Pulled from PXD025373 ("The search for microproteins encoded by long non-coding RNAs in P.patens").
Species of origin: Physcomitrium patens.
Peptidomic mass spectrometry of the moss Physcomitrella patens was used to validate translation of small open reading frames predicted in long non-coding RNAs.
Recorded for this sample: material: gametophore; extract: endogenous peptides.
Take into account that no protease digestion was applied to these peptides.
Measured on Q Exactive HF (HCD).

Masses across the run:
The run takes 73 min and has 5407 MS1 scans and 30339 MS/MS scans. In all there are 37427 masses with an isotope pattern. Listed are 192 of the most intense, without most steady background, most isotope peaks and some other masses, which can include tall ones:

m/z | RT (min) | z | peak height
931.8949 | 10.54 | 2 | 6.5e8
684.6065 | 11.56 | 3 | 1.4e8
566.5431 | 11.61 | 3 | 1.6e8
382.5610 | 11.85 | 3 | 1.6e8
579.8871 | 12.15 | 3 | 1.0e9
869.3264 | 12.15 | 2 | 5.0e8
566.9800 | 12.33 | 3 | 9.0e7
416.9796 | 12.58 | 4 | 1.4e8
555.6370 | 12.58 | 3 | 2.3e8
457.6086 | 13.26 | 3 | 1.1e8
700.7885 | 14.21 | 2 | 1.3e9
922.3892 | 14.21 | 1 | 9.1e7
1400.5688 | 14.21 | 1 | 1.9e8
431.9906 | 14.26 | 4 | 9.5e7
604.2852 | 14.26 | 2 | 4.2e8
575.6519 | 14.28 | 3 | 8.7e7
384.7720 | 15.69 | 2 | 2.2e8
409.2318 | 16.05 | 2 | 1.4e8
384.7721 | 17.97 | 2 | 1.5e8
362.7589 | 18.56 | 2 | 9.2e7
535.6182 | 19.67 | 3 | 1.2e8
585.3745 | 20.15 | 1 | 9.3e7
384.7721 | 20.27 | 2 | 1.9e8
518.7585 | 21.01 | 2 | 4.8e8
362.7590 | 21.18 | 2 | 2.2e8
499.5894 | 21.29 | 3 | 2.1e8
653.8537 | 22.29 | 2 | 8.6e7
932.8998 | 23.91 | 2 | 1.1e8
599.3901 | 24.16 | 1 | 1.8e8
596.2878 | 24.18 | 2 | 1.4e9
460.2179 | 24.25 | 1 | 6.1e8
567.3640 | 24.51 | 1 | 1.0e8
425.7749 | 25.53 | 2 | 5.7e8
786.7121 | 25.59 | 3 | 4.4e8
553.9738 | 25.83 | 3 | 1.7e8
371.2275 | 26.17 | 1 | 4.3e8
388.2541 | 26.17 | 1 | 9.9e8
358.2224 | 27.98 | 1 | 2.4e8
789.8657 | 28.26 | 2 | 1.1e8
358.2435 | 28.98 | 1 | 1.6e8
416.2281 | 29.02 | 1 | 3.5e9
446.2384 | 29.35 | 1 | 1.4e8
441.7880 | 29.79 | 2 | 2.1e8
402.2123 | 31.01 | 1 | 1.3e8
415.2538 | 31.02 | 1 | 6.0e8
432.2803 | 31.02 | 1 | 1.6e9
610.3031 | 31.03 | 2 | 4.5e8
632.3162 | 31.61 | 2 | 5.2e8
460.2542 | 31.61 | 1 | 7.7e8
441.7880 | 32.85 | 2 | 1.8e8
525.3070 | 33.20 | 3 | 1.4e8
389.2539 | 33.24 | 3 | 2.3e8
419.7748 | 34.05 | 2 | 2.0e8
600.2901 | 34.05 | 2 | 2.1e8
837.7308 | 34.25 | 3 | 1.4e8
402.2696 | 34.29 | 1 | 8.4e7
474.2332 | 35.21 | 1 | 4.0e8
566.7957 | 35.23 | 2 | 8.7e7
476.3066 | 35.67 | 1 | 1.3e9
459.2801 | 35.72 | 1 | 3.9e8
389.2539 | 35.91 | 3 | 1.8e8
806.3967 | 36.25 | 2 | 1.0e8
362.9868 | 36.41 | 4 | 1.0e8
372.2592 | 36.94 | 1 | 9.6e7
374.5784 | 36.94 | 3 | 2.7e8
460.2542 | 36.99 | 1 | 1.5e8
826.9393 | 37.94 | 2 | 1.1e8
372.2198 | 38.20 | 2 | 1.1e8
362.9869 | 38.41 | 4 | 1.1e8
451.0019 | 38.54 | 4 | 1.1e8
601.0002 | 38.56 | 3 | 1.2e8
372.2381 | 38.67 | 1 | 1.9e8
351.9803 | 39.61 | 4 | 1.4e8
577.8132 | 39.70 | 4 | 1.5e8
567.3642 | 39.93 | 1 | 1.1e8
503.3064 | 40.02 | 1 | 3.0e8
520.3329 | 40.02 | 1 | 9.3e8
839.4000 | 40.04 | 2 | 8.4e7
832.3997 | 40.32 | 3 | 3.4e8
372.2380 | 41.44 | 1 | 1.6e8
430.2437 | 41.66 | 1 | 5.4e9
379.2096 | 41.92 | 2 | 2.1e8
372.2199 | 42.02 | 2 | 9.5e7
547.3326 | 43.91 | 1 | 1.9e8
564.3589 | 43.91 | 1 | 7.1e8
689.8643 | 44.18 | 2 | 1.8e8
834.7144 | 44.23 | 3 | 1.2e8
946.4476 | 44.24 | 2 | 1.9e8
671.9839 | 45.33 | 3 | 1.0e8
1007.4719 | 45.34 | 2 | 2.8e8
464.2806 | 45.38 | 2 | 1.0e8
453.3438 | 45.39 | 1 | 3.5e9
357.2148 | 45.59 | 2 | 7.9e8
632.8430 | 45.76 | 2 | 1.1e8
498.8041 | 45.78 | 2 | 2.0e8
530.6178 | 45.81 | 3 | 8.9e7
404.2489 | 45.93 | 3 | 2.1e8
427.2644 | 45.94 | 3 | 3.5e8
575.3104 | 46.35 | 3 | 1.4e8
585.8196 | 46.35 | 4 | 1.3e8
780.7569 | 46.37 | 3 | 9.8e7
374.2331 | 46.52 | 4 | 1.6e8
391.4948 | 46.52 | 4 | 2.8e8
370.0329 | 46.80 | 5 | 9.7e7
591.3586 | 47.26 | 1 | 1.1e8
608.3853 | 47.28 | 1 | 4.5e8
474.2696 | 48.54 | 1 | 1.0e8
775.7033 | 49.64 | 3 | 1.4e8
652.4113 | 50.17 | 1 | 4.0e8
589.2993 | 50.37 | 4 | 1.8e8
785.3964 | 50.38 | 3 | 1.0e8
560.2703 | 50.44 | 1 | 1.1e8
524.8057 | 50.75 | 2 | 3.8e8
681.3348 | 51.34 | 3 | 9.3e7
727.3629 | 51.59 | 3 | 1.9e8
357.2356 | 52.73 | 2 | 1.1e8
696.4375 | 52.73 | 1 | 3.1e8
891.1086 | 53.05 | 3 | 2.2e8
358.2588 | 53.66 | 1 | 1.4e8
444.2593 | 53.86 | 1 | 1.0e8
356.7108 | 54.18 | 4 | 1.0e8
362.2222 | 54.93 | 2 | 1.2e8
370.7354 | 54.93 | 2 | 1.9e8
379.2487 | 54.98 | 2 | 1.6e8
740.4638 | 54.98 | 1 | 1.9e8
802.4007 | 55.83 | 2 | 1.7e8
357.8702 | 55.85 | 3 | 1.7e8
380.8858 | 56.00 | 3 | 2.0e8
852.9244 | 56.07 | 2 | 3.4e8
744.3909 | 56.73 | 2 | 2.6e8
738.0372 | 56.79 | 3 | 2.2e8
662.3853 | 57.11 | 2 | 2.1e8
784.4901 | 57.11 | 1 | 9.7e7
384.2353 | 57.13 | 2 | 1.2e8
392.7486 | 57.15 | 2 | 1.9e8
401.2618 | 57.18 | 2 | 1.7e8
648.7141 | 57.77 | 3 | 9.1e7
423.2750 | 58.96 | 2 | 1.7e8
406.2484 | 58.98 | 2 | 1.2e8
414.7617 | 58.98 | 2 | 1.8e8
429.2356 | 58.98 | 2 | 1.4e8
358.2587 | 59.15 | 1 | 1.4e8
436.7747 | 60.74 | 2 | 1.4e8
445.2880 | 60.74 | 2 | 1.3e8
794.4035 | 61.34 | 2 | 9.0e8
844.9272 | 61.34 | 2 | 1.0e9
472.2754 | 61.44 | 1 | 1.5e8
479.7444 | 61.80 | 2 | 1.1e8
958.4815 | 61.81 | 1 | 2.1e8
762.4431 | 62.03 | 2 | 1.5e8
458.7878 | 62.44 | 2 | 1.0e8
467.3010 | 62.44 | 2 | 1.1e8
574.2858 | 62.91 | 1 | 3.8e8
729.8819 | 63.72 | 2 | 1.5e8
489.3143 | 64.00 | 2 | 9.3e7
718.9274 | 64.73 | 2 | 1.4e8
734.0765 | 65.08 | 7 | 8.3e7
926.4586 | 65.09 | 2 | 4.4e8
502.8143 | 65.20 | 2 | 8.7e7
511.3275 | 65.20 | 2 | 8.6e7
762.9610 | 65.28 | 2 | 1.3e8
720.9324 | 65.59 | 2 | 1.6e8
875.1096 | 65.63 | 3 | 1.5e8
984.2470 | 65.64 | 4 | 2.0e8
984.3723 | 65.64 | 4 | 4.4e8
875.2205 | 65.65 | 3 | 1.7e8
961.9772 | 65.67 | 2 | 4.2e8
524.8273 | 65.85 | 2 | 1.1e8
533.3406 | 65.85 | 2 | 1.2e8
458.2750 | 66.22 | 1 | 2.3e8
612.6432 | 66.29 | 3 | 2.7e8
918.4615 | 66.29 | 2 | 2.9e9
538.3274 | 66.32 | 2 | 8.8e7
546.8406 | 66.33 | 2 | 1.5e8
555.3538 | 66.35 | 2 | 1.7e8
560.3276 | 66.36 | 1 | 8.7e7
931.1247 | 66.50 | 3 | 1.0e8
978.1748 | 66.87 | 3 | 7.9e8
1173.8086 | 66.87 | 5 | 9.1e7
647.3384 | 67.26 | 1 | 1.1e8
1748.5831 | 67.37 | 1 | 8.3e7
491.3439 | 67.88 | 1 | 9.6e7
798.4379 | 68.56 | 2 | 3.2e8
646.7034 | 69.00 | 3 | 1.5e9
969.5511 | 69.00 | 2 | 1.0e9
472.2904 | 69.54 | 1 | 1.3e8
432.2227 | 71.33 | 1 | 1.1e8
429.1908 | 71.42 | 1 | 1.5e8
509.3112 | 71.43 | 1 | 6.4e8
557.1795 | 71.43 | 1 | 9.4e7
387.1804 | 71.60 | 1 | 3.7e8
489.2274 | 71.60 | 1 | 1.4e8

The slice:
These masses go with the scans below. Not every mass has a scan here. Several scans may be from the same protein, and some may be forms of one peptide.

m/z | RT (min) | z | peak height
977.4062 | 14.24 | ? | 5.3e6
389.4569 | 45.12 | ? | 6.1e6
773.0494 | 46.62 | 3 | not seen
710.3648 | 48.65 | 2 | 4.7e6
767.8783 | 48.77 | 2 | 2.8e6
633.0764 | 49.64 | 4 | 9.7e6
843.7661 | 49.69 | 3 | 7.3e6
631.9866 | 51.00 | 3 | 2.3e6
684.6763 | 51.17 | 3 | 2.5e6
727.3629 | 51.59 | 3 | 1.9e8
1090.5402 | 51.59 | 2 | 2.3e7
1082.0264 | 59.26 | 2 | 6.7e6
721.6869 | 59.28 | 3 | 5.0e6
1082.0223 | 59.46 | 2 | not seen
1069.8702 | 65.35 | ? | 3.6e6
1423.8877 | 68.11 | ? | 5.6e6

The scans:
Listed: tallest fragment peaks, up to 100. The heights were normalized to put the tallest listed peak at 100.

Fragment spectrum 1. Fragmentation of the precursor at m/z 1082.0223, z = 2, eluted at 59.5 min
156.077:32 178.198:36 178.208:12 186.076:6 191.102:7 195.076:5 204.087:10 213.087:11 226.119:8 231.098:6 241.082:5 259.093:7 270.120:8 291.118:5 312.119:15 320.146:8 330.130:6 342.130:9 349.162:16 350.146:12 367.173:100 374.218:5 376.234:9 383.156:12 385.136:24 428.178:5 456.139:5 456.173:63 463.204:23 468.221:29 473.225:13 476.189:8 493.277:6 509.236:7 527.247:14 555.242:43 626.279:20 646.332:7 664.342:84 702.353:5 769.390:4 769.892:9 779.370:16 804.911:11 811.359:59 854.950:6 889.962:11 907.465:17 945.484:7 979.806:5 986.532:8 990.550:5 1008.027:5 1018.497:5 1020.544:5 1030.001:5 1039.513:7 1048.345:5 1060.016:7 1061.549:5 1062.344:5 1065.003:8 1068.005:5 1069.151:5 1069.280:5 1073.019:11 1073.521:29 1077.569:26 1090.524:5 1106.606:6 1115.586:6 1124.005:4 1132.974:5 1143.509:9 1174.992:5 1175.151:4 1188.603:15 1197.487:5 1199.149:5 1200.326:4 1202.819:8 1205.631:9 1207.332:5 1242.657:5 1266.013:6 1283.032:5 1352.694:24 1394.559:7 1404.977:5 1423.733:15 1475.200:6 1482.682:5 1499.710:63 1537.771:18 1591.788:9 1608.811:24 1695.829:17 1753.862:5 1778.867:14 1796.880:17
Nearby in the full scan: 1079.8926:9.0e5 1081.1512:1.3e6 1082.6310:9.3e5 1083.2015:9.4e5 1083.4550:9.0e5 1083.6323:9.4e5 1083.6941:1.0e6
Peak identities: 156.077: y1 | 270.120: y2 | 367.173: y3 | 468.221: y4 | 664.342: y6 | 779.370: y7 | 907.465: y8 | 1020.544: y9 | 1077.569: y10 | 1205.631: y11 | 1352.694: y12 | 1423.733: y13 | 1537.771: y14 | 769.390: y14^2 | 1608.811: y15 | 804.911: y15^2 | 889.962: y17^2 | 213.087: b2 | 385.136: b4 | 456.173: b5 | 555.242: b6 | 626.279: b7 | 811.359: b9 | 1143.509: b12 | 1499.710: b15 | 1695.829: b17 | 1796.880: b18 | 349.162: y3-18 | 350.146: y3-17 | 646.332: y6-18 | 1188.603: y11-17 | 1591.788: y15-17 | 195.076: b2-18 | 1482.682: b15-17 | 1778.867: b18-18 | 428.178: a5 | 527.247: a6 | 1073.019: precursor-18^2 | 1073.521: precursor-17^2
Interpretation: [Gln->pyro-Glu]-QTGDAVANAFQGLKDPVTPNH [99%]
Protein: Uncharacterized protein (LOC112289949, A9SU24)

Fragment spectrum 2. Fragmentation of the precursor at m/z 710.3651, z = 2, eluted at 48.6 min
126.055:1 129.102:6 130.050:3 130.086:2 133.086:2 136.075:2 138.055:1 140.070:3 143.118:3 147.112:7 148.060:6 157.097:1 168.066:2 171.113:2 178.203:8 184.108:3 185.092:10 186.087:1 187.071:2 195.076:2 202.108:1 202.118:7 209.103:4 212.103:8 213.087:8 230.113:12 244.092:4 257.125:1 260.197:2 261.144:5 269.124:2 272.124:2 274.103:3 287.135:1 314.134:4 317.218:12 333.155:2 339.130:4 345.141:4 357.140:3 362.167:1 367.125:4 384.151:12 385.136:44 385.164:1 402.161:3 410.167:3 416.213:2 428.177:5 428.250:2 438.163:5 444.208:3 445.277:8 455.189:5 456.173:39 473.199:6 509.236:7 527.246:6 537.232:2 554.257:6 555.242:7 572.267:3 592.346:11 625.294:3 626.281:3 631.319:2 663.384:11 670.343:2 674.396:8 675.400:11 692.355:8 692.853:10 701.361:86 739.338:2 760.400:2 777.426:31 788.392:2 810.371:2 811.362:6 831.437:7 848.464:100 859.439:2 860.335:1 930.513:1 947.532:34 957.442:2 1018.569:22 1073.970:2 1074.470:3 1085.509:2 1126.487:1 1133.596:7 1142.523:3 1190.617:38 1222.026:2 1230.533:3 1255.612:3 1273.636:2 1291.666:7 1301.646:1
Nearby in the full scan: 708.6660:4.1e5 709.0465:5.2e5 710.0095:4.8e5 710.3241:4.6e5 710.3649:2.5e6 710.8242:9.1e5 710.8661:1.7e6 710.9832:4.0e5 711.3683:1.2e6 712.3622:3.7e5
Peak identities: 147.112: y1 | 260.197: y2 | 317.218: y3 | 445.277: y4 | 592.346: y5 | 663.384: y6 | 777.426: y7 | 848.464: y8 | 947.532: y9 | 1018.569: y10 | 1133.596: y11 | 1190.617: y12 | 1291.666: y13 | 230.113: b2 | 287.135: b3 | 402.161: b4 | 473.199: b5 | 572.267: b6 | 129.102: y1-18 | 130.086: y1-17 | 428.250: y4-17 | 760.400: y7-17 | 831.437: y8-17 | 930.513: y9-17 | 212.103: b2-18 | 213.087: b2-17 | 269.124: b3-18 | 384.151: b4-18 | 385.136: b4-17 | 455.189: b5-18 | 456.173: b5-17 | 554.257: b6-18 | 555.242: b6-17 | 625.294: b7-18 | 626.281: b7-17 | 739.338: b8-18 | 810.371: b9-18 | 811.362: b9-17 | 957.442: b10-18 | 1085.509: b11-18 | 1142.523: b12-18 | 1255.612: b13-18 | 202.118: a2 | 701.361: precursor-18^2 | 143.118: int(AV-28) | 171.113: int(AV) | 186.087: int(AN) | 187.071: int(DA) | 244.092: int(GDA) | 257.125: int(ANA) | 274.103: int(TGD) | 333.155: int(NAF) | 345.141: int(TGDA)
Interpretation: QTGDAVANAFQGLK [99%]
Protein: Uncharacterized protein (LOC112289949, A9SU24)

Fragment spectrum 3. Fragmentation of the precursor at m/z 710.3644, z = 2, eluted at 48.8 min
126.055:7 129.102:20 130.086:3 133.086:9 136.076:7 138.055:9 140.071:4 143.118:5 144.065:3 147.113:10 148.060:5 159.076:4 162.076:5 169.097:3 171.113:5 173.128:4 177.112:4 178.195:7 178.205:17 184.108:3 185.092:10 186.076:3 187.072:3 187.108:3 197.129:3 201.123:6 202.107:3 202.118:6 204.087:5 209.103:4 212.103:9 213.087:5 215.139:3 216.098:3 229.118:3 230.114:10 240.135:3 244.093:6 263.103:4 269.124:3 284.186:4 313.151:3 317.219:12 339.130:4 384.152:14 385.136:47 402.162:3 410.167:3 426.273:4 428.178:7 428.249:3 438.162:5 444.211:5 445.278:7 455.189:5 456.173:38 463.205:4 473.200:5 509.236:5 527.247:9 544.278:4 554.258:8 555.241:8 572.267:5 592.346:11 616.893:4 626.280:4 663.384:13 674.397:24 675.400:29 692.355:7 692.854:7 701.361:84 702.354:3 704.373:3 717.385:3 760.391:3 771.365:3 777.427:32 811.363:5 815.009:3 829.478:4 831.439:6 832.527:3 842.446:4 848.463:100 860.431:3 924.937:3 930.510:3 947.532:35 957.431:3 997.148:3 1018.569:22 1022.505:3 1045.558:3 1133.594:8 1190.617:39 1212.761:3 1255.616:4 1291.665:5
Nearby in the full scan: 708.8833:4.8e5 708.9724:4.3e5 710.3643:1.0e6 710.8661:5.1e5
The same precursor as scan 2 and at about the same time. Shared peaks include scan 2's y6, y7, y8, y9, y10, y11, y12 and y13.
Peak identities: 147.113: y1 | 317.219: y3 | 445.278: y4 | 592.346: y5 | 663.384: y6 | 777.427: y7 | 848.463: y8 | 947.532: y9 | 1018.569: y10 | 1133.594: y11 | 1190.617: y12 | 1291.665: y13 | 230.114: b2 | 402.162: b4 | 473.200: b5 | 572.267: b6 | 129.102: y1-18 | 130.086: y1-17 | 428.249: y4-17 | 831.439: y8-17 | 930.510: y9-17 | 212.103: b2-18 | 213.087: b2-17 | 269.124: b3-18 | 384.152: b4-18 | 385.136: b4-17 | 455.189: b5-18 | 456.173: b5-17 | 554.258: b6-18 | 555.241: b6-17 | 626.280: b7-17 | 811.363: b9-17 | 1255.616: b13-18 | 202.118: a2 | 701.361: precursor-18^2 | 143.118: int(AV-28) | 159.076: int(TG) | 171.113: int(AV) | 187.072: int(DA) | 244.093: int(GDA)
Interpretation: QTGDAVANAFQGLK [99%]
Protein: Uncharacterized protein (LOC112289949, A9SU24)

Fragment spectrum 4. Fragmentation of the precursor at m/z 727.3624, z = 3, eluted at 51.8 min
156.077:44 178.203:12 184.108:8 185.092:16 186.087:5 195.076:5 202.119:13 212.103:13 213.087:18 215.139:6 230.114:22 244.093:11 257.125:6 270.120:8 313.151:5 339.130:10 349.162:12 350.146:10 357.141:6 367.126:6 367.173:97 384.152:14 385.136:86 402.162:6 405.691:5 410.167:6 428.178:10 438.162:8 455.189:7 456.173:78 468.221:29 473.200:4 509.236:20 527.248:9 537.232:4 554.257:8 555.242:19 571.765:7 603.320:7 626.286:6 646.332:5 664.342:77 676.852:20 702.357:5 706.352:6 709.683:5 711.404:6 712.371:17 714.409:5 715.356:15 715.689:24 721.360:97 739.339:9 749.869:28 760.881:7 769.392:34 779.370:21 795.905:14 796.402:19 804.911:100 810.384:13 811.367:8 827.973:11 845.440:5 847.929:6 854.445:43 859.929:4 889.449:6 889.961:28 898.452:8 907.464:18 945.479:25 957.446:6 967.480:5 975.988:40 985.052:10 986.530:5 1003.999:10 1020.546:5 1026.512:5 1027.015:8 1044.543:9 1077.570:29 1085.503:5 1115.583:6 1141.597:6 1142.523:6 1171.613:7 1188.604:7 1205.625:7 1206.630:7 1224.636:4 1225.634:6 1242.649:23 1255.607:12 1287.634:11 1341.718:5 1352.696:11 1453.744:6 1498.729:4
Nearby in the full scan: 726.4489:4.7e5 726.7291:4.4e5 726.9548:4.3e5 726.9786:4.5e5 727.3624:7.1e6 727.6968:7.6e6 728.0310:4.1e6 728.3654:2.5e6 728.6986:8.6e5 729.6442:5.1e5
Relative to scan 1, the neutral mass is about 17.04 Da heavier. The peaks in common include that scan's y8, y9, y10, y11, y12, y14^2, y15^2 and y17^2. Shifted by that mass: scan 1's b4 to 402.162, b5 to 473.200.
Peak identities: 156.077: y1 | 270.120: y2 | 367.173: y3 | 468.221: y4 | 664.342: y6 | 779.370: y7 | 907.464: y8 | 1020.546: y9 | 1077.570: y10 | 1205.625: y11 | 603.320: y11^2 | 1352.696: y12 | 676.852: y12^2 | 712.371: y13^2 | 769.392: y14^2 | 804.911: y15^2 | 854.445: y16^2 | 889.961: y17^2 | 975.988: y19^2 | 1026.512: y20^2 | 230.114: b2 | 402.162: b4 | 473.200: b5 | 349.162: y3-18 | 350.146: y3-17 | 646.332: y6-18 | 889.449: y8-18 | 1188.604: y11-17 | 760.881: y14-17^2 | 795.905: y15-18^2 | 796.402: y15-17^2 | 845.440: y16-18^2 | 967.480: y19-17^2 | 212.103: b2-18 | 213.087: b2-17 | 384.152: b4-18 | 385.136: b4-17 | 455.189: b5-18 | 456.173: b5-17 | 554.257: b6-18 | 555.242: b6-17 | 739.339: b8-18 | 811.367: b9-17 | 957.446: b10-18 | 1085.503: b11-18 | 1142.523: b12-18 | 1255.607: b13-18 | 1498.729: b15-18 | 749.869: b15-18^2 | 847.929: b17-18^2 | 898.452: b18-18^2 | 1003.999: b20-18^2 | 202.119: a2 | 721.360: precursor-18^3 | 186.087: int(AN) | 244.093: int(GDA) | 257.125: int(ANA) | 313.151: int(TPN) | 1027.015: y20^2 13C | 1206.630: y11 13C
Interpretation: QTGDAVANAFQGLKDPVTPNH [99%]
Protein: Uncharacterized protein (LOC112289949, A9SU24)

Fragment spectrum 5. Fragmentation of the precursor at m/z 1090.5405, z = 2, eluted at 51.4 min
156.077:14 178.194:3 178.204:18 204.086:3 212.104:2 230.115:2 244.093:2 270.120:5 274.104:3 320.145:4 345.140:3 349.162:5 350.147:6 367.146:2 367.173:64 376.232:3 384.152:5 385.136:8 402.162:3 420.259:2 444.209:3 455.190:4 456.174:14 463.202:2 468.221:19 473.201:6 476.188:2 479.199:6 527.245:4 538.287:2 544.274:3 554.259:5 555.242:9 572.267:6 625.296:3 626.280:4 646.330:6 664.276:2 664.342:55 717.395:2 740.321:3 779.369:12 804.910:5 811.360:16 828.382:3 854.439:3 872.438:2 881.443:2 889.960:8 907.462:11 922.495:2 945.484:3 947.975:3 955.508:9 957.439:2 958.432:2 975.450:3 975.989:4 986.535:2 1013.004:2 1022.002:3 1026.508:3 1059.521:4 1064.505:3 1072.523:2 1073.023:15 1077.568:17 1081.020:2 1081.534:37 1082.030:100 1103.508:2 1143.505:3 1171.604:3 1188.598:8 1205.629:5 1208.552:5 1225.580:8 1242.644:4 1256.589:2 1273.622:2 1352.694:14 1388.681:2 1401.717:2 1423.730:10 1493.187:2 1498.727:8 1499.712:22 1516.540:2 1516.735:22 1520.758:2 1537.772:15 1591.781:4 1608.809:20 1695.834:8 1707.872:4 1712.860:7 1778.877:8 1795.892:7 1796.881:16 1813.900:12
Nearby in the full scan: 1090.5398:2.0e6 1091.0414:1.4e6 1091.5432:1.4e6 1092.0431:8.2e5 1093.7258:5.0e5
Same neutral mass as scan 4, in a different charge state and at about the same time. Shared peaks include scan 4's y10, y11, y12, y15^2, y16^2, y17^2, y19^2 and y20^2.
Peak identities: 156.077: y1 | 270.120: y2 | 367.173: y3 | 468.221: y4 | 664.342: y6 | 779.369: y7 | 907.462: y8 | 1077.568: y10 | 1205.629: y11 | 1352.694: y12 | 1423.730: y13 | 1537.772: y14 | 1608.809: y15 | 804.910: y15^2 | 1707.872: y16 | 854.439: y16^2 | 889.960: y17^2 | 975.989: y19^2 | 1026.508: y20^2 | 230.115: b2 | 402.162: b4 | 473.201: b5 | 572.267: b6 | 828.382: b9 | 975.450: b10 | 1103.508: b11 | 1273.622: b13 | 1401.717: b14 | 1516.735: b15 | 1712.860: b17 | 1813.900: b18 | 1013.004: b20^2 | 349.162: y3-18 | 350.147: y3-17 | 646.330: y6-18 | 1188.598: y11-17 | 1520.758: y14-17 | 1591.781: y15-17 | 881.443: y17-17^2 | 212.104: b2-18 | 384.152: b4-18 | 385.136: b4-17 | 455.190: b5-18 | 456.174: b5-17 | 554.259: b6-18 | 555.242: b6-17 | 625.296: b7-18 | 626.280: b7-17 | 740.321: b8-17 | 811.360: b9-17 | 957.439: b10-18 | 958.432: b10-17 | 1143.505: b12-17 | 1256.589: b13-17 | 1498.727: b15-18 | 1499.712: b15-17 | 1695.834: b17-17 | 1795.892: b18-18 | 1796.881: b18-17 | 544.274: a6 | 1081.534: precursor-18^2 | 1082.030: precursor-17^2 | 244.093: int(GDA) | 274.104: int(TGD) | 345.140: int(TGDA)
Interpretation: QTGDAVANAFQGLKDPVTPNH [99%]
Protein: Uncharacterized protein (LOC112289949, A9SU24)

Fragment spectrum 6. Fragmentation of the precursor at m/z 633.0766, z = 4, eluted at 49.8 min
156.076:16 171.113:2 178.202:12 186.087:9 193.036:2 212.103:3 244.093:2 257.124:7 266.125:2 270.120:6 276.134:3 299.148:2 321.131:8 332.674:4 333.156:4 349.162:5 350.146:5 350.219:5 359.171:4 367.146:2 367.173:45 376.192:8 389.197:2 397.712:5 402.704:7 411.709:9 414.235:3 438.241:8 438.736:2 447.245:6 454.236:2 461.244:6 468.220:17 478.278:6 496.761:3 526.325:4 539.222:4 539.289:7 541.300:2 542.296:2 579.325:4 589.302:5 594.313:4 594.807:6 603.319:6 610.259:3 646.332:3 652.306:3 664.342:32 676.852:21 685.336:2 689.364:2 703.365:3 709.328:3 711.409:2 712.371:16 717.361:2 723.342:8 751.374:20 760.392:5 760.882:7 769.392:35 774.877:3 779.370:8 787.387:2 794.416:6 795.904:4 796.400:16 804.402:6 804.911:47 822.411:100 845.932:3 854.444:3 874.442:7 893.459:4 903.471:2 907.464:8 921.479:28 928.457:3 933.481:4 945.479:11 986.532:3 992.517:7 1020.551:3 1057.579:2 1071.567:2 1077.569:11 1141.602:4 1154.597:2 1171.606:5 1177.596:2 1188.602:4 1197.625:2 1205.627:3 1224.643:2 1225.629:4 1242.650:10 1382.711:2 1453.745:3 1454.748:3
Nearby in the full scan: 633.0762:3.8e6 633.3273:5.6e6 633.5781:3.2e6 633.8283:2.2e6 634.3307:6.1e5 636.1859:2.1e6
Against scan 5, this peptide measures about 349.21 Da heavier. Recurring here: scan 5's y4, y6, y7, y8, y10, y11, y15^2 and y16^2. Shifted by that mass: scan 5's b2 to 579.325 (b5 here), b4 to 751.374 (b7 here), b5 to 822.411 (b8 here), b6 to 921.479 (b9 here), b9 to 1177.596 (b12 here).
Peak identities: 156.076: y1 | 270.120: y2 | 367.173: y3 | 468.220: y4 | 664.342: y6 | 332.674: y6^2 | 779.370: y7 | 907.464: y8 | 454.236: y8^2 | 1020.551: y9 | 1077.569: y10 | 539.289: y10^2 | 1205.627: y11 | 603.319: y11^2 | 676.852: y12^2 | 712.371: y13^2 | 769.392: y14^2 | 804.911: y15^2 | 854.444: y16^2 | 350.219: b3 | 478.278: b4 | 579.325: b5 | 751.374: b7 | 376.192: b7^2 | 822.411: b8 | 411.709: b8^2 | 921.479: b9 | 461.244: b9^2 | 992.517: b10 | 496.761: b10^2 | 1177.596: b12 | 589.302: b12^2 | 933.481: b18^2 | 349.162: y3-18 | 350.146: y3-17 | 646.332: y6-18 | 1188.602: y11-17 | 594.313: y11-18^2 | 594.807: y11-17^2 | 703.365: y13-18^2 | 760.392: y14-18^2 | 760.882: y14-17^2 | 795.904: y15-18^2 | 796.400: y15-17^2 | 845.932: y16-17^2 | 804.402: b8-18 | 402.704: b8-18^2 | 903.471: b9-18 | 794.416: a8 | 171.113: int(AV) | 186.087: int(AN) | 212.103: int(PN) | 244.093: int(GDA) | 257.124: int(ANA) | 266.125: int(HQ) | 276.134: int(FQ) | 333.156: int(NAF) | 414.235: int(GLKD)
Interpretation: VLHQTGDAVANAFQGLKDPVTPNH [99%]
Protein: Uncharacterized protein (LOC112289949, A9SU24)

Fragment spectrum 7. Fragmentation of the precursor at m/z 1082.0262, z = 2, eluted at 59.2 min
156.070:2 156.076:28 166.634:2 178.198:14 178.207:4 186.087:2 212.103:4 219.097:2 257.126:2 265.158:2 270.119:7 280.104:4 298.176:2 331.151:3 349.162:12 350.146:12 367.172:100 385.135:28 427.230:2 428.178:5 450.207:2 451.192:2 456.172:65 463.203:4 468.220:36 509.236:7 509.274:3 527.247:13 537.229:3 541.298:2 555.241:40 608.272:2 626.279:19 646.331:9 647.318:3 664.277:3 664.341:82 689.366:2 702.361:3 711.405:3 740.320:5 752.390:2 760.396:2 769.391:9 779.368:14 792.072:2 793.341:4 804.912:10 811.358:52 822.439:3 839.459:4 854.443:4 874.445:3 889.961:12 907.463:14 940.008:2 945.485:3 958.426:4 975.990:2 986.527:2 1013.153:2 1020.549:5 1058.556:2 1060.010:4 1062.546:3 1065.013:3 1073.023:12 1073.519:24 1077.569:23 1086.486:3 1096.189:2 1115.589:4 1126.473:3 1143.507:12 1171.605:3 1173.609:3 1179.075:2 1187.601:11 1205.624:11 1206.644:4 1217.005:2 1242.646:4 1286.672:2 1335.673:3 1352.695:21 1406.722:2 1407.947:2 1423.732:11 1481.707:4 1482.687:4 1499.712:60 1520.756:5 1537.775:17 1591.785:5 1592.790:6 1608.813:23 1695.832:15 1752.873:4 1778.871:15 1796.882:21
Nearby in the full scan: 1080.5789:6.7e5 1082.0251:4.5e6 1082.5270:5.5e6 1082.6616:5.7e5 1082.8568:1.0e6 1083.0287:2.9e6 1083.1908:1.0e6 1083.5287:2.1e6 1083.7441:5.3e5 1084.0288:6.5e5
The same precursor as scan 1 and at about the same time. The peaks in common include that scan's y11, y12, y13, y14, y14^2, y15, y15^2 and y17^2.
Peak identities: 156.076: y1 | 270.119: y2 | 367.172: y3 | 468.220: y4 | 664.341: y6 | 779.368: y7 | 907.463: y8 | 1020.549: y9 | 1077.569: y10 | 1205.624: y11 | 1352.695: y12 | 1423.732: y13 | 1537.775: y14 | 769.391: y14^2 | 1608.813: y15 | 804.912: y15^2 | 854.443: y16^2 | 889.961: y17^2 | 975.990: y19^2 | 385.135: b4 | 456.172: b5 | 555.241: b6 | 626.279: b7 | 740.320: b8 | 811.358: b9 | 958.426: b10 | 1086.486: b11 | 1143.507: b12 | 1499.712: b15 | 1695.832: b17 | 1796.882: b18 | 349.162: y3-18 | 350.146: y3-17 | 450.207: y4-18 | 451.192: y4-17 | 646.331: y6-18 | 647.318: y6-17 | 1335.673: y12-17 | 1520.756: y14-17 | 1591.785: y15-17 | 537.229: b6-18 | 608.272: b7-18 | 793.341: b9-18 | 1126.473: b12-17 | 1481.707: b15-18 | 1482.687: b15-17 | 1778.871: b18-18 | 428.178: a5 | 527.247: a6 | 1073.023: precursor-18^2 | 1073.519: precursor-17^2 | 186.087: int(AN) | 212.103: int(PN) | 257.126: int(ANA) | 298.176: int(PVT) | 509.274: int(PVTPN) | 1592.790: y15-17 13C
Interpretation: [Gln->pyro-Glu]-QTGDAVANAFQGLKDPVTPNH [99%]
Protein: Uncharacterized protein (LOC112289949, A9SU24)

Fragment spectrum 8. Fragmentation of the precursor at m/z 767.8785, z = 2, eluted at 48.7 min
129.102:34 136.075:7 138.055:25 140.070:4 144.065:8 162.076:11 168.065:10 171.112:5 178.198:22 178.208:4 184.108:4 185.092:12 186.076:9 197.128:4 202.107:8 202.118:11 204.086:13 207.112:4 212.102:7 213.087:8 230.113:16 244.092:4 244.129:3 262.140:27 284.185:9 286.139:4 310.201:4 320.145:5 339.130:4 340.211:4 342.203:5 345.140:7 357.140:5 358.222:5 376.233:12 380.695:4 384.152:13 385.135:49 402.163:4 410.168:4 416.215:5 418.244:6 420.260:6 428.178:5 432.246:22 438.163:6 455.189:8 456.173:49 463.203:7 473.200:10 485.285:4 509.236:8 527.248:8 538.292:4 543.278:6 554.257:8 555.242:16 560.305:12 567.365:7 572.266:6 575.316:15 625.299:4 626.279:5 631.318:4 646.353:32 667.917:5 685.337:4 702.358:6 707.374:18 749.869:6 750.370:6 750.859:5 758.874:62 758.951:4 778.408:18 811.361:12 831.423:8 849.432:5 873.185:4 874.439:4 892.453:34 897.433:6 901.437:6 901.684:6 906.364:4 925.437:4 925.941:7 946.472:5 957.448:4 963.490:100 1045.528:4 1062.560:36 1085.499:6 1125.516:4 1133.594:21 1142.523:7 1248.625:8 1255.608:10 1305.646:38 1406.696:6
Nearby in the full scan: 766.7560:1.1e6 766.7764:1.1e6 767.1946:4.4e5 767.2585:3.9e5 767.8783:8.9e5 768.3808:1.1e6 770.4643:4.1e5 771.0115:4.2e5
Relative to scan 2, this peptide measures about 115.03 Da heavier. The peaks in common include scan 2's b2, b4, b5 and b6. Shifted by that mass: that scan's y1 to 262.140 (y2 here), y3 to 432.246 (y4 here), y4 to 560.305 (y5 here), y5 to 707.374 (y6 here), y6 to 778.408 (y7 here).
Peak identities: 262.140: y2 | 432.246: y4 | 560.305: y5 | 707.374: y6 | 778.408: y7 | 892.453: y8 | 963.490: y9 | 1062.560: y10 | 1133.594: y11 | 1248.625: y12 | 1305.646: y13 | 1406.696: y14 | 230.113: b2 | 402.163: b4 | 473.200: b5 | 572.266: b6 | 244.129: y2-18 | 543.278: y5-17 | 874.439: y8-18 | 946.472: y9-17 | 1045.528: y10-17 | 212.102: b2-18 | 213.087: b2-17 | 384.152: b4-18 | 385.135: b4-17 | 455.189: b5-18 | 456.173: b5-17 | 554.257: b6-18 | 555.242: b6-17 | 625.299: b7-18 | 626.279: b7-17 | 811.361: b9-17 | 957.448: b10-18 | 1085.499: b11-18 | 1142.523: b12-18 | 1255.608: b13-18 | 202.118: a2 | 758.874: precursor-18^2 | 171.112: int(AV) | 244.092: int(GDA) | 286.139: int(DAV) | 345.140: int(TGDA)
Interpretation: QTGDAVANAFQGLKD [99%]
Protein: Uncharacterized protein (LOC112289949, A9SU24)

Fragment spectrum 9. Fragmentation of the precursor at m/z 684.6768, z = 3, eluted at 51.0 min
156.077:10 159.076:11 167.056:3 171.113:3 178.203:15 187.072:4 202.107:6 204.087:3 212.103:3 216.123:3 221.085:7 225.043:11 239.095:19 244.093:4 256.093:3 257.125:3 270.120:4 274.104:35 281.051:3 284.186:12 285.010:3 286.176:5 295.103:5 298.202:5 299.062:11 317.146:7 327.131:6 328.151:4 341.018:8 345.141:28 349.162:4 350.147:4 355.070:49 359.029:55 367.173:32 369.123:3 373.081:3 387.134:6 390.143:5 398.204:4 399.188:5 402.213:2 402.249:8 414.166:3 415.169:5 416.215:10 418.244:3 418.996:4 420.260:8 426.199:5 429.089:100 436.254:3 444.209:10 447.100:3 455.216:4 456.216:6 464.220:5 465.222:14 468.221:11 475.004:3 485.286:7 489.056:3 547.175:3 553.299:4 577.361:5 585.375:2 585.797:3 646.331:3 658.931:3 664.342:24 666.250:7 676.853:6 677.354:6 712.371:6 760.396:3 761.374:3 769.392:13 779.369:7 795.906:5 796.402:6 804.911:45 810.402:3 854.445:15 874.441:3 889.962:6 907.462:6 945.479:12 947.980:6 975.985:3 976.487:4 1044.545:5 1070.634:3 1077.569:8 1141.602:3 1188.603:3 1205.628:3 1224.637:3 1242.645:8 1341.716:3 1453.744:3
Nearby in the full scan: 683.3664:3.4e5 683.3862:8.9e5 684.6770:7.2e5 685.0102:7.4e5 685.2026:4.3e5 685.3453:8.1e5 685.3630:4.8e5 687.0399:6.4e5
Relative to scan 4, this peptide measures about 128.06 Da lighter. Recurring here: scan 4's y11, y12^2, y13^2, y14^2, y15^2, y16^2, y17^2 and y19^2. Moved by the same mass: scan 4's b4 to 274.104 (b3 here), b5 to 345.141 (b4 here).
Peak identities: 156.077: y1 | 270.120: y2 | 367.173: y3 | 468.221: y4 | 664.342: y6 | 779.369: y7 | 907.462: y8 | 1077.569: y10 | 1205.628: y11 | 676.853: y12^2 | 712.371: y13^2 | 769.392: y14^2 | 804.911: y15^2 | 854.445: y16^2 | 889.962: y17^2 | 975.985: y19^2 | 159.076: b2 | 274.104: b3 | 345.141: b4 | 444.209: b5 | 349.162: y3-18 | 350.147: y3-17 | 646.331: y6-18 | 1188.603: y11-17 | 795.906: y15-18^2 | 796.402: y15-17^2 | 256.093: b3-18 | 327.131: b4-18 | 426.199: b5-18 | 317.146: a4 | 416.215: a5 | 244.093: int(GDA) | 257.125: int(ANA) | 677.354: y12^2 13C | 976.487: y19^2 13C
Interpretation: TGDAVANAFQGLKDPVTPNH [99%]
Protein: Uncharacterized protein (LOC112289949, A9SU24)

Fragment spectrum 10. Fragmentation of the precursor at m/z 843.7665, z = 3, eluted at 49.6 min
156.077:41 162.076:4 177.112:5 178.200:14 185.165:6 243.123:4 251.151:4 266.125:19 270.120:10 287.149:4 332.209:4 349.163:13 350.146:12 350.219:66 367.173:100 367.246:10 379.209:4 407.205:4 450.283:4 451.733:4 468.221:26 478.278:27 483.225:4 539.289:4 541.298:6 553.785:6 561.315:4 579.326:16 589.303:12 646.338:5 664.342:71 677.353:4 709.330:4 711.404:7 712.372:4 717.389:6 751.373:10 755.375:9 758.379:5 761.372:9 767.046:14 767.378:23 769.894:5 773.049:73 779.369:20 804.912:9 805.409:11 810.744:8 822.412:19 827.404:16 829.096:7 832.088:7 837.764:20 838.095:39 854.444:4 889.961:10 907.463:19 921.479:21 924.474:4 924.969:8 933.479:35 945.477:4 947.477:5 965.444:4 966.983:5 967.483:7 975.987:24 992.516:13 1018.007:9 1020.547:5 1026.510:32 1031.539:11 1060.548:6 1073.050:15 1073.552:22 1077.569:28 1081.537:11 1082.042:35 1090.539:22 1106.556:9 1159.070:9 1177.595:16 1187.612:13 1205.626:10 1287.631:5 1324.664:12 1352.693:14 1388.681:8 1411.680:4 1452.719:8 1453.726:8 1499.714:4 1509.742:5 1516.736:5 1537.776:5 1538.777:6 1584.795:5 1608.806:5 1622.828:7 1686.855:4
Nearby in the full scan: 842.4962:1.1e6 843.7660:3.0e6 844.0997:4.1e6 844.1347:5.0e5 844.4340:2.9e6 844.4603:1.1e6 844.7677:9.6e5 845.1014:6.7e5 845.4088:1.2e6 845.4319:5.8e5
The same neutral mass as scan 6, at another charge and at about the same time. The peaks in common include that scan's y8, y9, y10, y10^2, y11, y13^2, y15^2 and y16^2.
Peak identities: 156.077: y1 | 270.120: y2 | 367.173: y3 | 468.221: y4 | 664.342: y6 | 779.369: y7 | 907.463: y8 | 1020.547: y9 | 1077.569: y10 | 539.289: y10^2 | 1205.626: y11 | 1352.693: y12 | 712.372: y13^2 | 1537.776: y14 | 1608.806: y15 | 804.912: y15^2 | 854.444: y16^2 | 889.961: y17^2 | 947.477: y18^2 | 975.987: y19^2 | 1026.510: y20^2 | 1090.539: y21^2 | 1159.070: y22^2 | 773.049: y22^3 | 810.744: y23^3 | 350.219: b3 | 478.278: b4 | 579.326: b5 | 751.373: b7 | 822.412: b8 | 921.479: b9 | 992.516: b10 | 1106.556: b11 | 553.785: b11^2 | 1177.595: b12 | 589.303: b12^2 | 1324.664: b13 | 1452.719: b14 | 1509.742: b15 | 755.375: b15^2 | 1622.828: b16 | 933.479: b18^2 | 1031.539: b20^2 | 1187.612: b23^2 | 349.163: y3-18 | 350.146: y3-17 | 1060.548: y10-17 | 966.983: y19-18^2 | 1018.007: y20-17^2 | 1081.537: y21-18^2 | 332.209: b3-18 | 561.315: b5-18 | 924.474: b18-18^2 | 924.969: b18-17^2 | 1073.050: b21-18^2 | 1073.552: b21-17^2 | 185.165: a2 | 450.283: a4 | 837.764: precursor-18^3 | 838.095: precursor-17^3 | 251.151: int(LH) | 266.125: int(HQ) | 379.209: int(LHQ) | 805.409: y15^2 13C | 967.483: y19-18^2 13C | 1453.726: b14 13C | 1538.777: y14 13C
Interpretation: VLHQTGDAVANAFQGLKDPVTPNH [99%]
Protein: Uncharacterized protein (LOC112289949, A9SU24)

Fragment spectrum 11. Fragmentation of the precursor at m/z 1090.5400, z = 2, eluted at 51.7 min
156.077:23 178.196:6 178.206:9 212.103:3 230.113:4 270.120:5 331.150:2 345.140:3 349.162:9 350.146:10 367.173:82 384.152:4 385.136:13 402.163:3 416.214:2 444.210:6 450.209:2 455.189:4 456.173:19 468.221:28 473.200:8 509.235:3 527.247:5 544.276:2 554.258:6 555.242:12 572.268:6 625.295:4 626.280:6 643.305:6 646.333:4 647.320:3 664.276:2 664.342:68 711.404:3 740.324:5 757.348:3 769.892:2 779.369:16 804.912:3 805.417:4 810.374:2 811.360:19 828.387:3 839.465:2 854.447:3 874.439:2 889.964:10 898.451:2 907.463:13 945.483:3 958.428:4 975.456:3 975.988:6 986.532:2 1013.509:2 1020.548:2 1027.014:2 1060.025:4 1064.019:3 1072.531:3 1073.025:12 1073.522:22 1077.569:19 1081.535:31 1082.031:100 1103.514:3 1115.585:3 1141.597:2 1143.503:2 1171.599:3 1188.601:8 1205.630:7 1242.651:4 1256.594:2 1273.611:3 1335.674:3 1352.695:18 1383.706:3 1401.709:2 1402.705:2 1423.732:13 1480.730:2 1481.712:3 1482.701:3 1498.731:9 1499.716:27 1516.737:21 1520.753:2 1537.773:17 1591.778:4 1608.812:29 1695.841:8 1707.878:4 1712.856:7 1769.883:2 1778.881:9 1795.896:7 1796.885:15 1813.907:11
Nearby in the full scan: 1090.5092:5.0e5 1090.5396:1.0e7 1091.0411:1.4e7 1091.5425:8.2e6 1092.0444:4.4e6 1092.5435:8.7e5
The same neutral mass as scan 4, in a different charge state and at about the same time. Recurring here: scan 4's y9, y10, y11, y12, y15^2, y16^2, y17^2 and y19^2.
Peak identities: 156.077: y1 | 270.120: y2 | 367.173: y3 | 468.221: y4 | 664.342: y6 | 779.369: y7 | 907.463: y8 | 1020.548: y9 | 1077.569: y10 | 1205.630: y11 | 1352.695: y12 | 1423.732: y13 | 1537.773: y14 | 1608.812: y15 | 804.912: y15^2 | 1707.878: y16 | 854.447: y16^2 | 889.964: y17^2 | 975.988: y19^2 | 230.113: b2 | 402.163: b4 | 473.200: b5 | 572.268: b6 | 643.305: b7 | 757.348: b8 | 828.387: b9 | 975.456: b10 | 1103.514: b11 | 1273.611: b13 | 1401.709: b14 | 1516.737: b15 | 1712.856: b17 | 1813.907: b18 | 349.162: y3-18 | 350.146: y3-17 | 450.209: y4-18 | 646.333: y6-18 | 647.320: y6-17 | 1188.601: y11-17 | 1335.674: y12-17 | 1520.753: y14-17 | 1591.778: y15-17 | 212.103: b2-18 | 384.152: b4-18 | 385.136: b4-17 | 455.189: b5-18 | 456.173: b5-17 | 554.258: b6-18 | 555.242: b6-17 | 625.295: b7-18 | 626.280: b7-17 | 740.324: b8-17 | 810.374: b9-18 | 811.360: b9-17 | 958.428: b10-17 | 1143.503: b12-17 | 1256.594: b13-17 | 1383.706: b14-18 | 1498.731: b15-18 | 1499.716: b15-17 | 1695.841: b17-17 | 1795.896: b18-18 | 1796.885: b18-17 | 898.451: b18-18^2 | 544.276: a6 | 1081.535: precursor-18^2 | 1082.031: precursor-17^2 | 345.140: int(TGDA) | 805.417: y15^2 13C | 1402.705: b14 13C
Interpretation: QTGDAVANAFQGLKDPVTPNH [99%]
Protein: Uncharacterized protein (LOC112289949, A9SU24)

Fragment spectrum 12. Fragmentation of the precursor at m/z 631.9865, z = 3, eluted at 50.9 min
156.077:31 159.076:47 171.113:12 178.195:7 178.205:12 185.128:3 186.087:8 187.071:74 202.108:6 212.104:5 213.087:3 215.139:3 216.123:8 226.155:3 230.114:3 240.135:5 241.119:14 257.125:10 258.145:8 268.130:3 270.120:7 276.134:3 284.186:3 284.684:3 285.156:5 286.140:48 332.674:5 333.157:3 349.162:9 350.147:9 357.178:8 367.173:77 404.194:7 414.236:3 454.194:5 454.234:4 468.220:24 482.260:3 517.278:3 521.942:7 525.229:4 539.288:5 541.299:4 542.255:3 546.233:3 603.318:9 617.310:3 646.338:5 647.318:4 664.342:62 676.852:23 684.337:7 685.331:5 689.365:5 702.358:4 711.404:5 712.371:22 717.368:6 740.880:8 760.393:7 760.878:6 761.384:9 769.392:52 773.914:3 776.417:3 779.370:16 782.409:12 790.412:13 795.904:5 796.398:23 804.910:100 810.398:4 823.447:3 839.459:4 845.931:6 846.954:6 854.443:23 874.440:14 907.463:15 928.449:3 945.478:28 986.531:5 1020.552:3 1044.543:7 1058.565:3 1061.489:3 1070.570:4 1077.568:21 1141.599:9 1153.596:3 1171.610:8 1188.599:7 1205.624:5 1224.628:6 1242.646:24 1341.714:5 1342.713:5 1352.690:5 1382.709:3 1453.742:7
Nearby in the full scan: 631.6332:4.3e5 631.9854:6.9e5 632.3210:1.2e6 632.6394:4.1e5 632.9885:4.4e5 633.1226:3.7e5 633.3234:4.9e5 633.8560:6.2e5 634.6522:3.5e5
Relative to scan 9, this peptide measures about 158.07 Da lighter. Recurring here: that scan's y8, y10, y11, y12^2, y13^2, y14^2, y15^2 and y16^2. Shifted by that mass: that scan's b4 to 187.071 (b2 here), b5 to 286.140 (b3 here).
Peak identities: 156.077: y1 | 270.120: y2 | 367.173: y3 | 468.220: y4 | 664.342: y6 | 332.674: y6^2 | 779.370: y7 | 907.463: y8 | 454.234: y8^2 | 1020.552: y9 | 1077.568: y10 | 539.288: y10^2 | 1205.624: y11 | 603.318: y11^2 | 1352.690: y12 | 676.852: y12^2 | 712.371: y13^2 | 769.392: y14^2 | 804.910: y15^2 | 854.443: y16^2 | 187.071: b2 | 286.140: b3 | 357.178: b4 | 542.255: b6 | 349.162: y3-18 | 350.147: y3-17 | 647.318: y6-17 | 1188.599: y11-17 | 760.393: y14-18^2 | 760.878: y14-17^2 | 795.904: y15-18^2 | 796.398: y15-17^2 | 845.931: y16-17^2 | 268.130: b3-18 | 454.194: b5-17 | 525.229: b6-17 | 159.076: a2 | 258.145: a3 | 171.113: int(AV) | 186.087: int(AN) | 212.104: int(PN) | 213.087: int(DP) | 257.125: int(ANA) | 276.134: int(FQ) | 285.156: int(VAN) | 333.157: int(NAF) | 404.194: int(ANAF) | 414.236: int(GLKD) | 761.384: y14-17^2 13C
Interpretation: DAVANAFQGLKDPVTPNH [99%]
Protein: Uncharacterized protein (LOC112289949, A9SU24)

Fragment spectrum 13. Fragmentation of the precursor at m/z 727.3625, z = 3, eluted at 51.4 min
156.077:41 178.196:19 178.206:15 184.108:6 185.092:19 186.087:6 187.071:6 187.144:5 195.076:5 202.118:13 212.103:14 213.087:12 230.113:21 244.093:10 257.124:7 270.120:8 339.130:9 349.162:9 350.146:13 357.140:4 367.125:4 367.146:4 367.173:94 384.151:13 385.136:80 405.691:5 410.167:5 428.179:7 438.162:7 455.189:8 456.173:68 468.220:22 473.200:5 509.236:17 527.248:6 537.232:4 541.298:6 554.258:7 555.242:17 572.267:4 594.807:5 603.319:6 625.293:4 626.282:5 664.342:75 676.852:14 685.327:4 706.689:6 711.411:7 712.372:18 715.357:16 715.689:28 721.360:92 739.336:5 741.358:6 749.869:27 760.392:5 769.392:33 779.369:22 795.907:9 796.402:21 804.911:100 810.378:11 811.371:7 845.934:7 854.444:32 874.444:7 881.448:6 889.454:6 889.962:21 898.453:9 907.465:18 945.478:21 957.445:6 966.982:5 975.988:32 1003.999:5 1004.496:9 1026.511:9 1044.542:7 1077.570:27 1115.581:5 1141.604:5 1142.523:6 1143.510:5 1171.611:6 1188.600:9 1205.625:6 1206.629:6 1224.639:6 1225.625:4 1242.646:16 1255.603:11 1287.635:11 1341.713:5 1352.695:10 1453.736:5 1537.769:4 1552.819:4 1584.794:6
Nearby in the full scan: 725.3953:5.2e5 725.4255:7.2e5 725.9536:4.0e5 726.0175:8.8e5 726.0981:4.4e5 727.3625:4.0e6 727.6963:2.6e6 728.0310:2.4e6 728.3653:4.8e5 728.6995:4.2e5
Same neutral mass as scan 11, at another charge and at about the same time. Recurring here: that scan's y10, y11, y12, y14, y15^2, y16^2, y17^2 and y19^2.
Peak identities: 156.077: y1 | 270.120: y2 | 367.173: y3 | 468.220: y4 | 664.342: y6 | 779.369: y7 | 907.465: y8 | 1077.570: y10 | 1205.625: y11 | 603.319: y11^2 | 1352.695: y12 | 676.852: y12^2 | 712.372: y13^2 | 1537.769: y14 | 769.392: y14^2 | 804.911: y15^2 | 854.444: y16^2 | 889.962: y17^2 | 975.988: y19^2 | 1026.511: y20^2 | 230.113: b2 | 473.200: b5 | 572.267: b6 | 349.162: y3-18 | 350.146: y3-17 | 889.454: y8-18 | 1188.600: y11-17 | 594.807: y11-17^2 | 760.392: y14-18^2 | 795.907: y15-18^2 | 796.402: y15-17^2 | 845.934: y16-17^2 | 881.448: y17-17^2 | 966.982: y19-18^2 | 212.103: b2-18 | 213.087: b2-17 | 384.151: b4-18 | 385.136: b4-17 | 455.189: b5-18 | 456.173: b5-17 | 554.258: b6-18 | 555.242: b6-17 | 625.293: b7-18 | 626.282: b7-17 | 739.336: b8-18 | 810.378: b9-18 | 957.445: b10-18 | 1142.523: b12-18 | 1143.510: b12-17 | 1255.603: b13-18 | 749.869: b15-18^2 | 898.453: b18-18^2 | 1003.999: b20-18^2 | 1004.496: b20-17^2 | 202.118: a2 | 721.360: precursor-18^3 | 186.087: int(AN) | 187.071: int(DA) | 244.093: int(GDA) | 257.124: int(ANA) | 1206.629: y11 13C
Interpretation: QTGDAVANAFQGLKDPVTPNH [99%]
Protein: Uncharacterized protein (LOC112289949, A9SU24)

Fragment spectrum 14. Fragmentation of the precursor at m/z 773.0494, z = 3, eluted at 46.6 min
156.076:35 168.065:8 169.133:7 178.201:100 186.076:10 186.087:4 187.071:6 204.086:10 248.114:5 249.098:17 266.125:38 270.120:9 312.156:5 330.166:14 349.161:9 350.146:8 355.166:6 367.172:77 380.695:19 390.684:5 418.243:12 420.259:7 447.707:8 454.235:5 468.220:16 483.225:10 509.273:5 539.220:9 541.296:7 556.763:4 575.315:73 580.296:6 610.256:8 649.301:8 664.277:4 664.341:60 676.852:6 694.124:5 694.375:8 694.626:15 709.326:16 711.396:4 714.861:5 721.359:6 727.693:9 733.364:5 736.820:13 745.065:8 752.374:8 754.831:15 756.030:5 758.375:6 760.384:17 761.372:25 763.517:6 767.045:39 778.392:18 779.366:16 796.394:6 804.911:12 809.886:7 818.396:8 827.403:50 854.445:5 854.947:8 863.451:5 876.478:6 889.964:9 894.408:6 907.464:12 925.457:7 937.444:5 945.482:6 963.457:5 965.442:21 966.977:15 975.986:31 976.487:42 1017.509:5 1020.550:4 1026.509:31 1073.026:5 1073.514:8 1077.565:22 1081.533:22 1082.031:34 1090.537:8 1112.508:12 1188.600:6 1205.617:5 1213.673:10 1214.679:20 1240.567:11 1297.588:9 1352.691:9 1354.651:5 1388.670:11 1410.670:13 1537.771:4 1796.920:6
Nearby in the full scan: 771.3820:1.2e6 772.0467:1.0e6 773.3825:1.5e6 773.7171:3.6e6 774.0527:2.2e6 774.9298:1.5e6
Against scan 5, the neutral mass is about 137.06 Da heavier. Recurring here: that scan's y10, y11, y12, y14, y15^2, y16^2, y17^2 and y20^2. Moved by the same mass: that scan's b2 to 367.172 (b3 here), b4 to 539.220 (b5 here), b5 to 610.256 (b6 here), b6 to 709.326 (b7 here), b9 to 965.442 (b10 here).
Peak identities: 156.076: y1 | 270.120: y2 | 468.220: y4 | 664.341: y6 | 779.366: y7 | 907.464: y8 | 454.235: y8^2 | 1020.550: y9 | 1077.565: y10 | 1205.617: y11 | 1352.691: y12 | 676.852: y12^2 | 1537.771: y14 | 804.911: y15^2 | 854.445: y16^2 | 889.964: y17^2 | 1026.509: y20^2 | 1090.537: y21^2 | 266.125: b2 | 367.172: b3 | 539.220: b5 | 610.256: b6 | 709.326: b7 | 355.166: b7^2 | 390.684: b8^2 | 894.408: b9 | 447.707: b9^2 | 965.442: b10 | 483.225: b10^2 | 1112.508: b11 | 556.763: b11^2 | 1240.567: b12 | 1297.588: b13 | 649.301: b13^2 | 1410.670: b14 | 827.403: b16^2 | 925.457: b18^2 | 975.986: b19^2 | 1081.533: b21^2 | 1188.600: y11-17 | 760.384: y14-18^2 | 796.394: y15-17^2 | 1017.509: y20-18^2 | 1082.031: y21-17^2 | 248.114: b2-18 | 249.098: b2-17 | 349.161: b3-18 | 350.146: b3-17 | 204.086: b4-17^2 | 818.396: b16-18^2 | 966.977: b19-18^2 | 1073.026: b21-17^2 | 937.444: a10 | 767.045: precursor-18^3 | 186.087: int(AN) | 187.071: int(DA) | 312.156: int(DPV) | 509.273: int(PVTPN) | 854.947: y16^2 13C | 976.487: b19^2 13C
Interpretation: HQTGDAVANAFQGLKDPVTPNH [99%]
Protein: Uncharacterized protein (LOC112289949, A9SU24)

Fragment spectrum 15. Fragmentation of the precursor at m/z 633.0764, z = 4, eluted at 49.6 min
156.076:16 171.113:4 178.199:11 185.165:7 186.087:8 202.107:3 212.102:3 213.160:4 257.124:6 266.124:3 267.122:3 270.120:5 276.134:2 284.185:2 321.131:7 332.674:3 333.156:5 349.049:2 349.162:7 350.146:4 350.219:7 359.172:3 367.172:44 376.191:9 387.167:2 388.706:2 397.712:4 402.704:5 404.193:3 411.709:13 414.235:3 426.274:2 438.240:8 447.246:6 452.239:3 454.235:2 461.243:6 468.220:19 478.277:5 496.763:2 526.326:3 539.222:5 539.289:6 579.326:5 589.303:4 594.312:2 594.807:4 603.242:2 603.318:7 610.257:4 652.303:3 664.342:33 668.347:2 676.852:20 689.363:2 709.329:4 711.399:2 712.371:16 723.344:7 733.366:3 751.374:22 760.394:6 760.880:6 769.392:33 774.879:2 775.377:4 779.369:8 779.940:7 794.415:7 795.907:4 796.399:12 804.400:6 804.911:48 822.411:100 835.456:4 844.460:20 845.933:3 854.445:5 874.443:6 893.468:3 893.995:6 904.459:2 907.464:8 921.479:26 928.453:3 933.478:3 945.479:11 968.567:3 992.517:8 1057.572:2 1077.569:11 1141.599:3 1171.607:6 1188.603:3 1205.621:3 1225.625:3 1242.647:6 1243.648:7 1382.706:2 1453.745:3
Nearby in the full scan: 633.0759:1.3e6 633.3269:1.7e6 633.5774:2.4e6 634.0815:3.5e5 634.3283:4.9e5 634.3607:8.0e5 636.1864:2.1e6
The same precursor as scan 6 and at about the same time. Recurring here: that scan's y10^2, y11, y11^2, y12^2, y13^2, y14^2, y15^2 and y16^2.
Peak identities: 156.076: y1 | 270.120: y2 | 367.172: y3 | 468.220: y4 | 664.342: y6 | 332.674: y6^2 | 779.369: y7 | 907.464: y8 | 454.235: y8^2 | 1077.569: y10 | 539.289: y10^2 | 1205.621: y11 | 603.318: y11^2 | 676.852: y12^2 | 712.371: y13^2 | 769.392: y14^2 | 804.911: y15^2 | 854.445: y16^2 | 213.160: b2 | 350.219: b3 | 478.277: b4 | 579.326: b5 | 751.374: b7 | 376.191: b7^2 | 822.411: b8 | 411.709: b8^2 | 921.479: b9 | 461.243: b9^2 | 992.517: b10 | 496.763: b10^2 | 589.303: b12^2 | 933.478: b18^2 | 349.162: y3-18 | 350.146: y3-17 | 1188.603: y11-17 | 594.312: y11-18^2 | 594.807: y11-17^2 | 760.394: y14-18^2 | 760.880: y14-17^2 | 795.907: y15-18^2 | 796.399: y15-17^2 | 845.933: y16-17^2 | 733.366: b7-18 | 804.400: b8-18 | 402.704: b8-18^2 | 904.459: b9-17 | 452.239: b9-18^2 | 185.165: a2 | 794.415: a8 | 171.113: int(AV) | 186.087: int(AN) | 212.102: int(PN) | 257.124: int(ANA) | 266.124: int(HQ) | 276.134: int(FQ) | 333.156: int(NAF) | 404.193: int(ANAF) | 414.235: int(GLKD)
Interpretation: VLHQTGDAVANAFQGLKDPVTPNH [99%]
Protein: Uncharacterized protein (LOC112289949, A9SU24)

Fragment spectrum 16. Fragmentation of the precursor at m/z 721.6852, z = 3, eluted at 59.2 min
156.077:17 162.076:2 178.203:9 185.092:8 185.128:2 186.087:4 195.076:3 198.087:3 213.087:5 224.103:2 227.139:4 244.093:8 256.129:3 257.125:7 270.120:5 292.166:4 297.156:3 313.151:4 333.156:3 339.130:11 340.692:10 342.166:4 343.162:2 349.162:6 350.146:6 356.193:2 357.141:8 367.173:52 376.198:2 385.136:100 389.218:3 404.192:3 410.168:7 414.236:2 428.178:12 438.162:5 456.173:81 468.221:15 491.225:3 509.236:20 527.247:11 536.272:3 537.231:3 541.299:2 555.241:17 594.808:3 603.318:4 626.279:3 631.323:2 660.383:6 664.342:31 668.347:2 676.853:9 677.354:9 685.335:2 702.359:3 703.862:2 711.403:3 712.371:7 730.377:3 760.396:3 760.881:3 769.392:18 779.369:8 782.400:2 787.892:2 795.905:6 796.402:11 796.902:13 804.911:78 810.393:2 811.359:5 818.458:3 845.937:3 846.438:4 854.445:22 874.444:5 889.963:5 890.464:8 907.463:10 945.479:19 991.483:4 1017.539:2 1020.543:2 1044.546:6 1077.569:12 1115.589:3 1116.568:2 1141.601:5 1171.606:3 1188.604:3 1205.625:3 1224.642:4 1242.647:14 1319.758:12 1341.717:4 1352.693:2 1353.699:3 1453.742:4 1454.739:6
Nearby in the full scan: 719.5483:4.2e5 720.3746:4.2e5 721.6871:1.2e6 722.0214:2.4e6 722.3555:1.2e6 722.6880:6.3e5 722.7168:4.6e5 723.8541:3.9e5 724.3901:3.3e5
Same neutral mass as scan 1, in a different charge state and at about the same time. Shared peaks include that scan's y8, y9, y10, y11, y12, y14^2, y15^2 and y17^2.
Peak identities: 156.077: y1 | 270.120: y2 | 367.173: y3 | 468.221: y4 | 664.342: y6 | 779.369: y7 | 907.463: y8 | 1020.543: y9 | 1077.569: y10 | 1205.625: y11 | 603.318: y11^2 | 1352.693: y12 | 676.853: y12^2 | 712.371: y13^2 | 769.392: y14^2 | 804.911: y15^2 | 854.445: y16^2 | 889.963: y17^2 | 213.087: b2 | 385.136: b4 | 456.173: b5 | 555.241: b6 | 626.279: b7 | 811.359: b9 | 349.162: y3-18 | 350.146: y3-17 | 1188.604: y11-17 | 594.808: y11-17^2 | 703.862: y13-17^2 | 760.881: y14-17^2 | 795.905: y15-18^2 | 796.402: y15-17^2 | 845.937: y16-17^2 | 195.076: b2-18 | 438.162: b5-18 | 537.231: b6-18 | 185.092: a2 | 357.141: a4 | 428.178: a5 | 527.247: a6 | 186.087: int(AN) | 244.093: int(GDA) | 257.125: int(ANA) | 313.151: int(TPN) | 333.156: int(NAF) | 343.162: int(GDAV) | 356.193: int(AVAN) | 404.192: int(ANAF) | 414.236: int(GLKD) | 677.354: y12^2 13C | 796.902: y15-17^2 13C | 846.438: y16-17^2 13C | 890.464: y17^2 13C | 1353.699: y12 13C
Interpretation: [Gln->pyro-Glu]-QTGDAVANAFQGLKDPVTPNH [99%]
Protein: Uncharacterized protein (LOC112289949, A9SU24)

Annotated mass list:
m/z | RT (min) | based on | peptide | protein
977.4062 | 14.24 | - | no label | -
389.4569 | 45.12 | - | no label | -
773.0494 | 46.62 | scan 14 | HQTGDAVANAFQGLKDPVTPNH | Uncharacterized protein (A9SU24)
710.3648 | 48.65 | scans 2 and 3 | QTGDAVANAFQGLK | Uncharacterized protein (A9SU24)
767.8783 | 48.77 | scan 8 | QTGDAVANAFQGLKD | Uncharacterized protein (A9SU24)
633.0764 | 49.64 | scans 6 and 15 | VLHQTGDAVANAFQGLKDPVTPNH | Uncharacterized protein (A9SU24)
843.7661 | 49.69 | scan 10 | VLHQTGDAVANAFQGLKDPVTPNH | Uncharacterized protein (A9SU24)
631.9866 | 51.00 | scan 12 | DAVANAFQGLKDPVTPNH | Uncharacterized protein (A9SU24)
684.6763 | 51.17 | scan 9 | TGDAVANAFQGLKDPVTPNH | Uncharacterized protein (A9SU24)
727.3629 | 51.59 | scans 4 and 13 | QTGDAVANAFQGLKDPVTPNH | Uncharacterized protein (A9SU24)
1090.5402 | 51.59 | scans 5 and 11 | QTGDAVANAFQGLKDPVTPNH | Uncharacterized protein (A9SU24)
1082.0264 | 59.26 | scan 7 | [Gln->pyro-Glu]-QTGDAVANAFQGLKDPVTPNH | Uncharacterized protein (A9SU24)
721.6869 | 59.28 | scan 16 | [Gln->pyro-Glu]-QTGDAVANAFQGLKDPVTPNH | Uncharacterized protein (A9SU24)
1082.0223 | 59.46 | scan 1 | [Gln->pyro-Glu]-QTGDAVANAFQGLKDPVTPNH | Uncharacterized protein (A9SU24)
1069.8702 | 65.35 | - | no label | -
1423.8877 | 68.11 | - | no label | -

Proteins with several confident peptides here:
- Scans 1, 2, 3, 4, 5, 6, 7, 8, 9, 10, 11, 12, 13, 14, 15 and 16: 7 peptides of Uncharacterized protein (LOC112289949, A9SU24). These scans cover residues 185-208 of its 208 residues.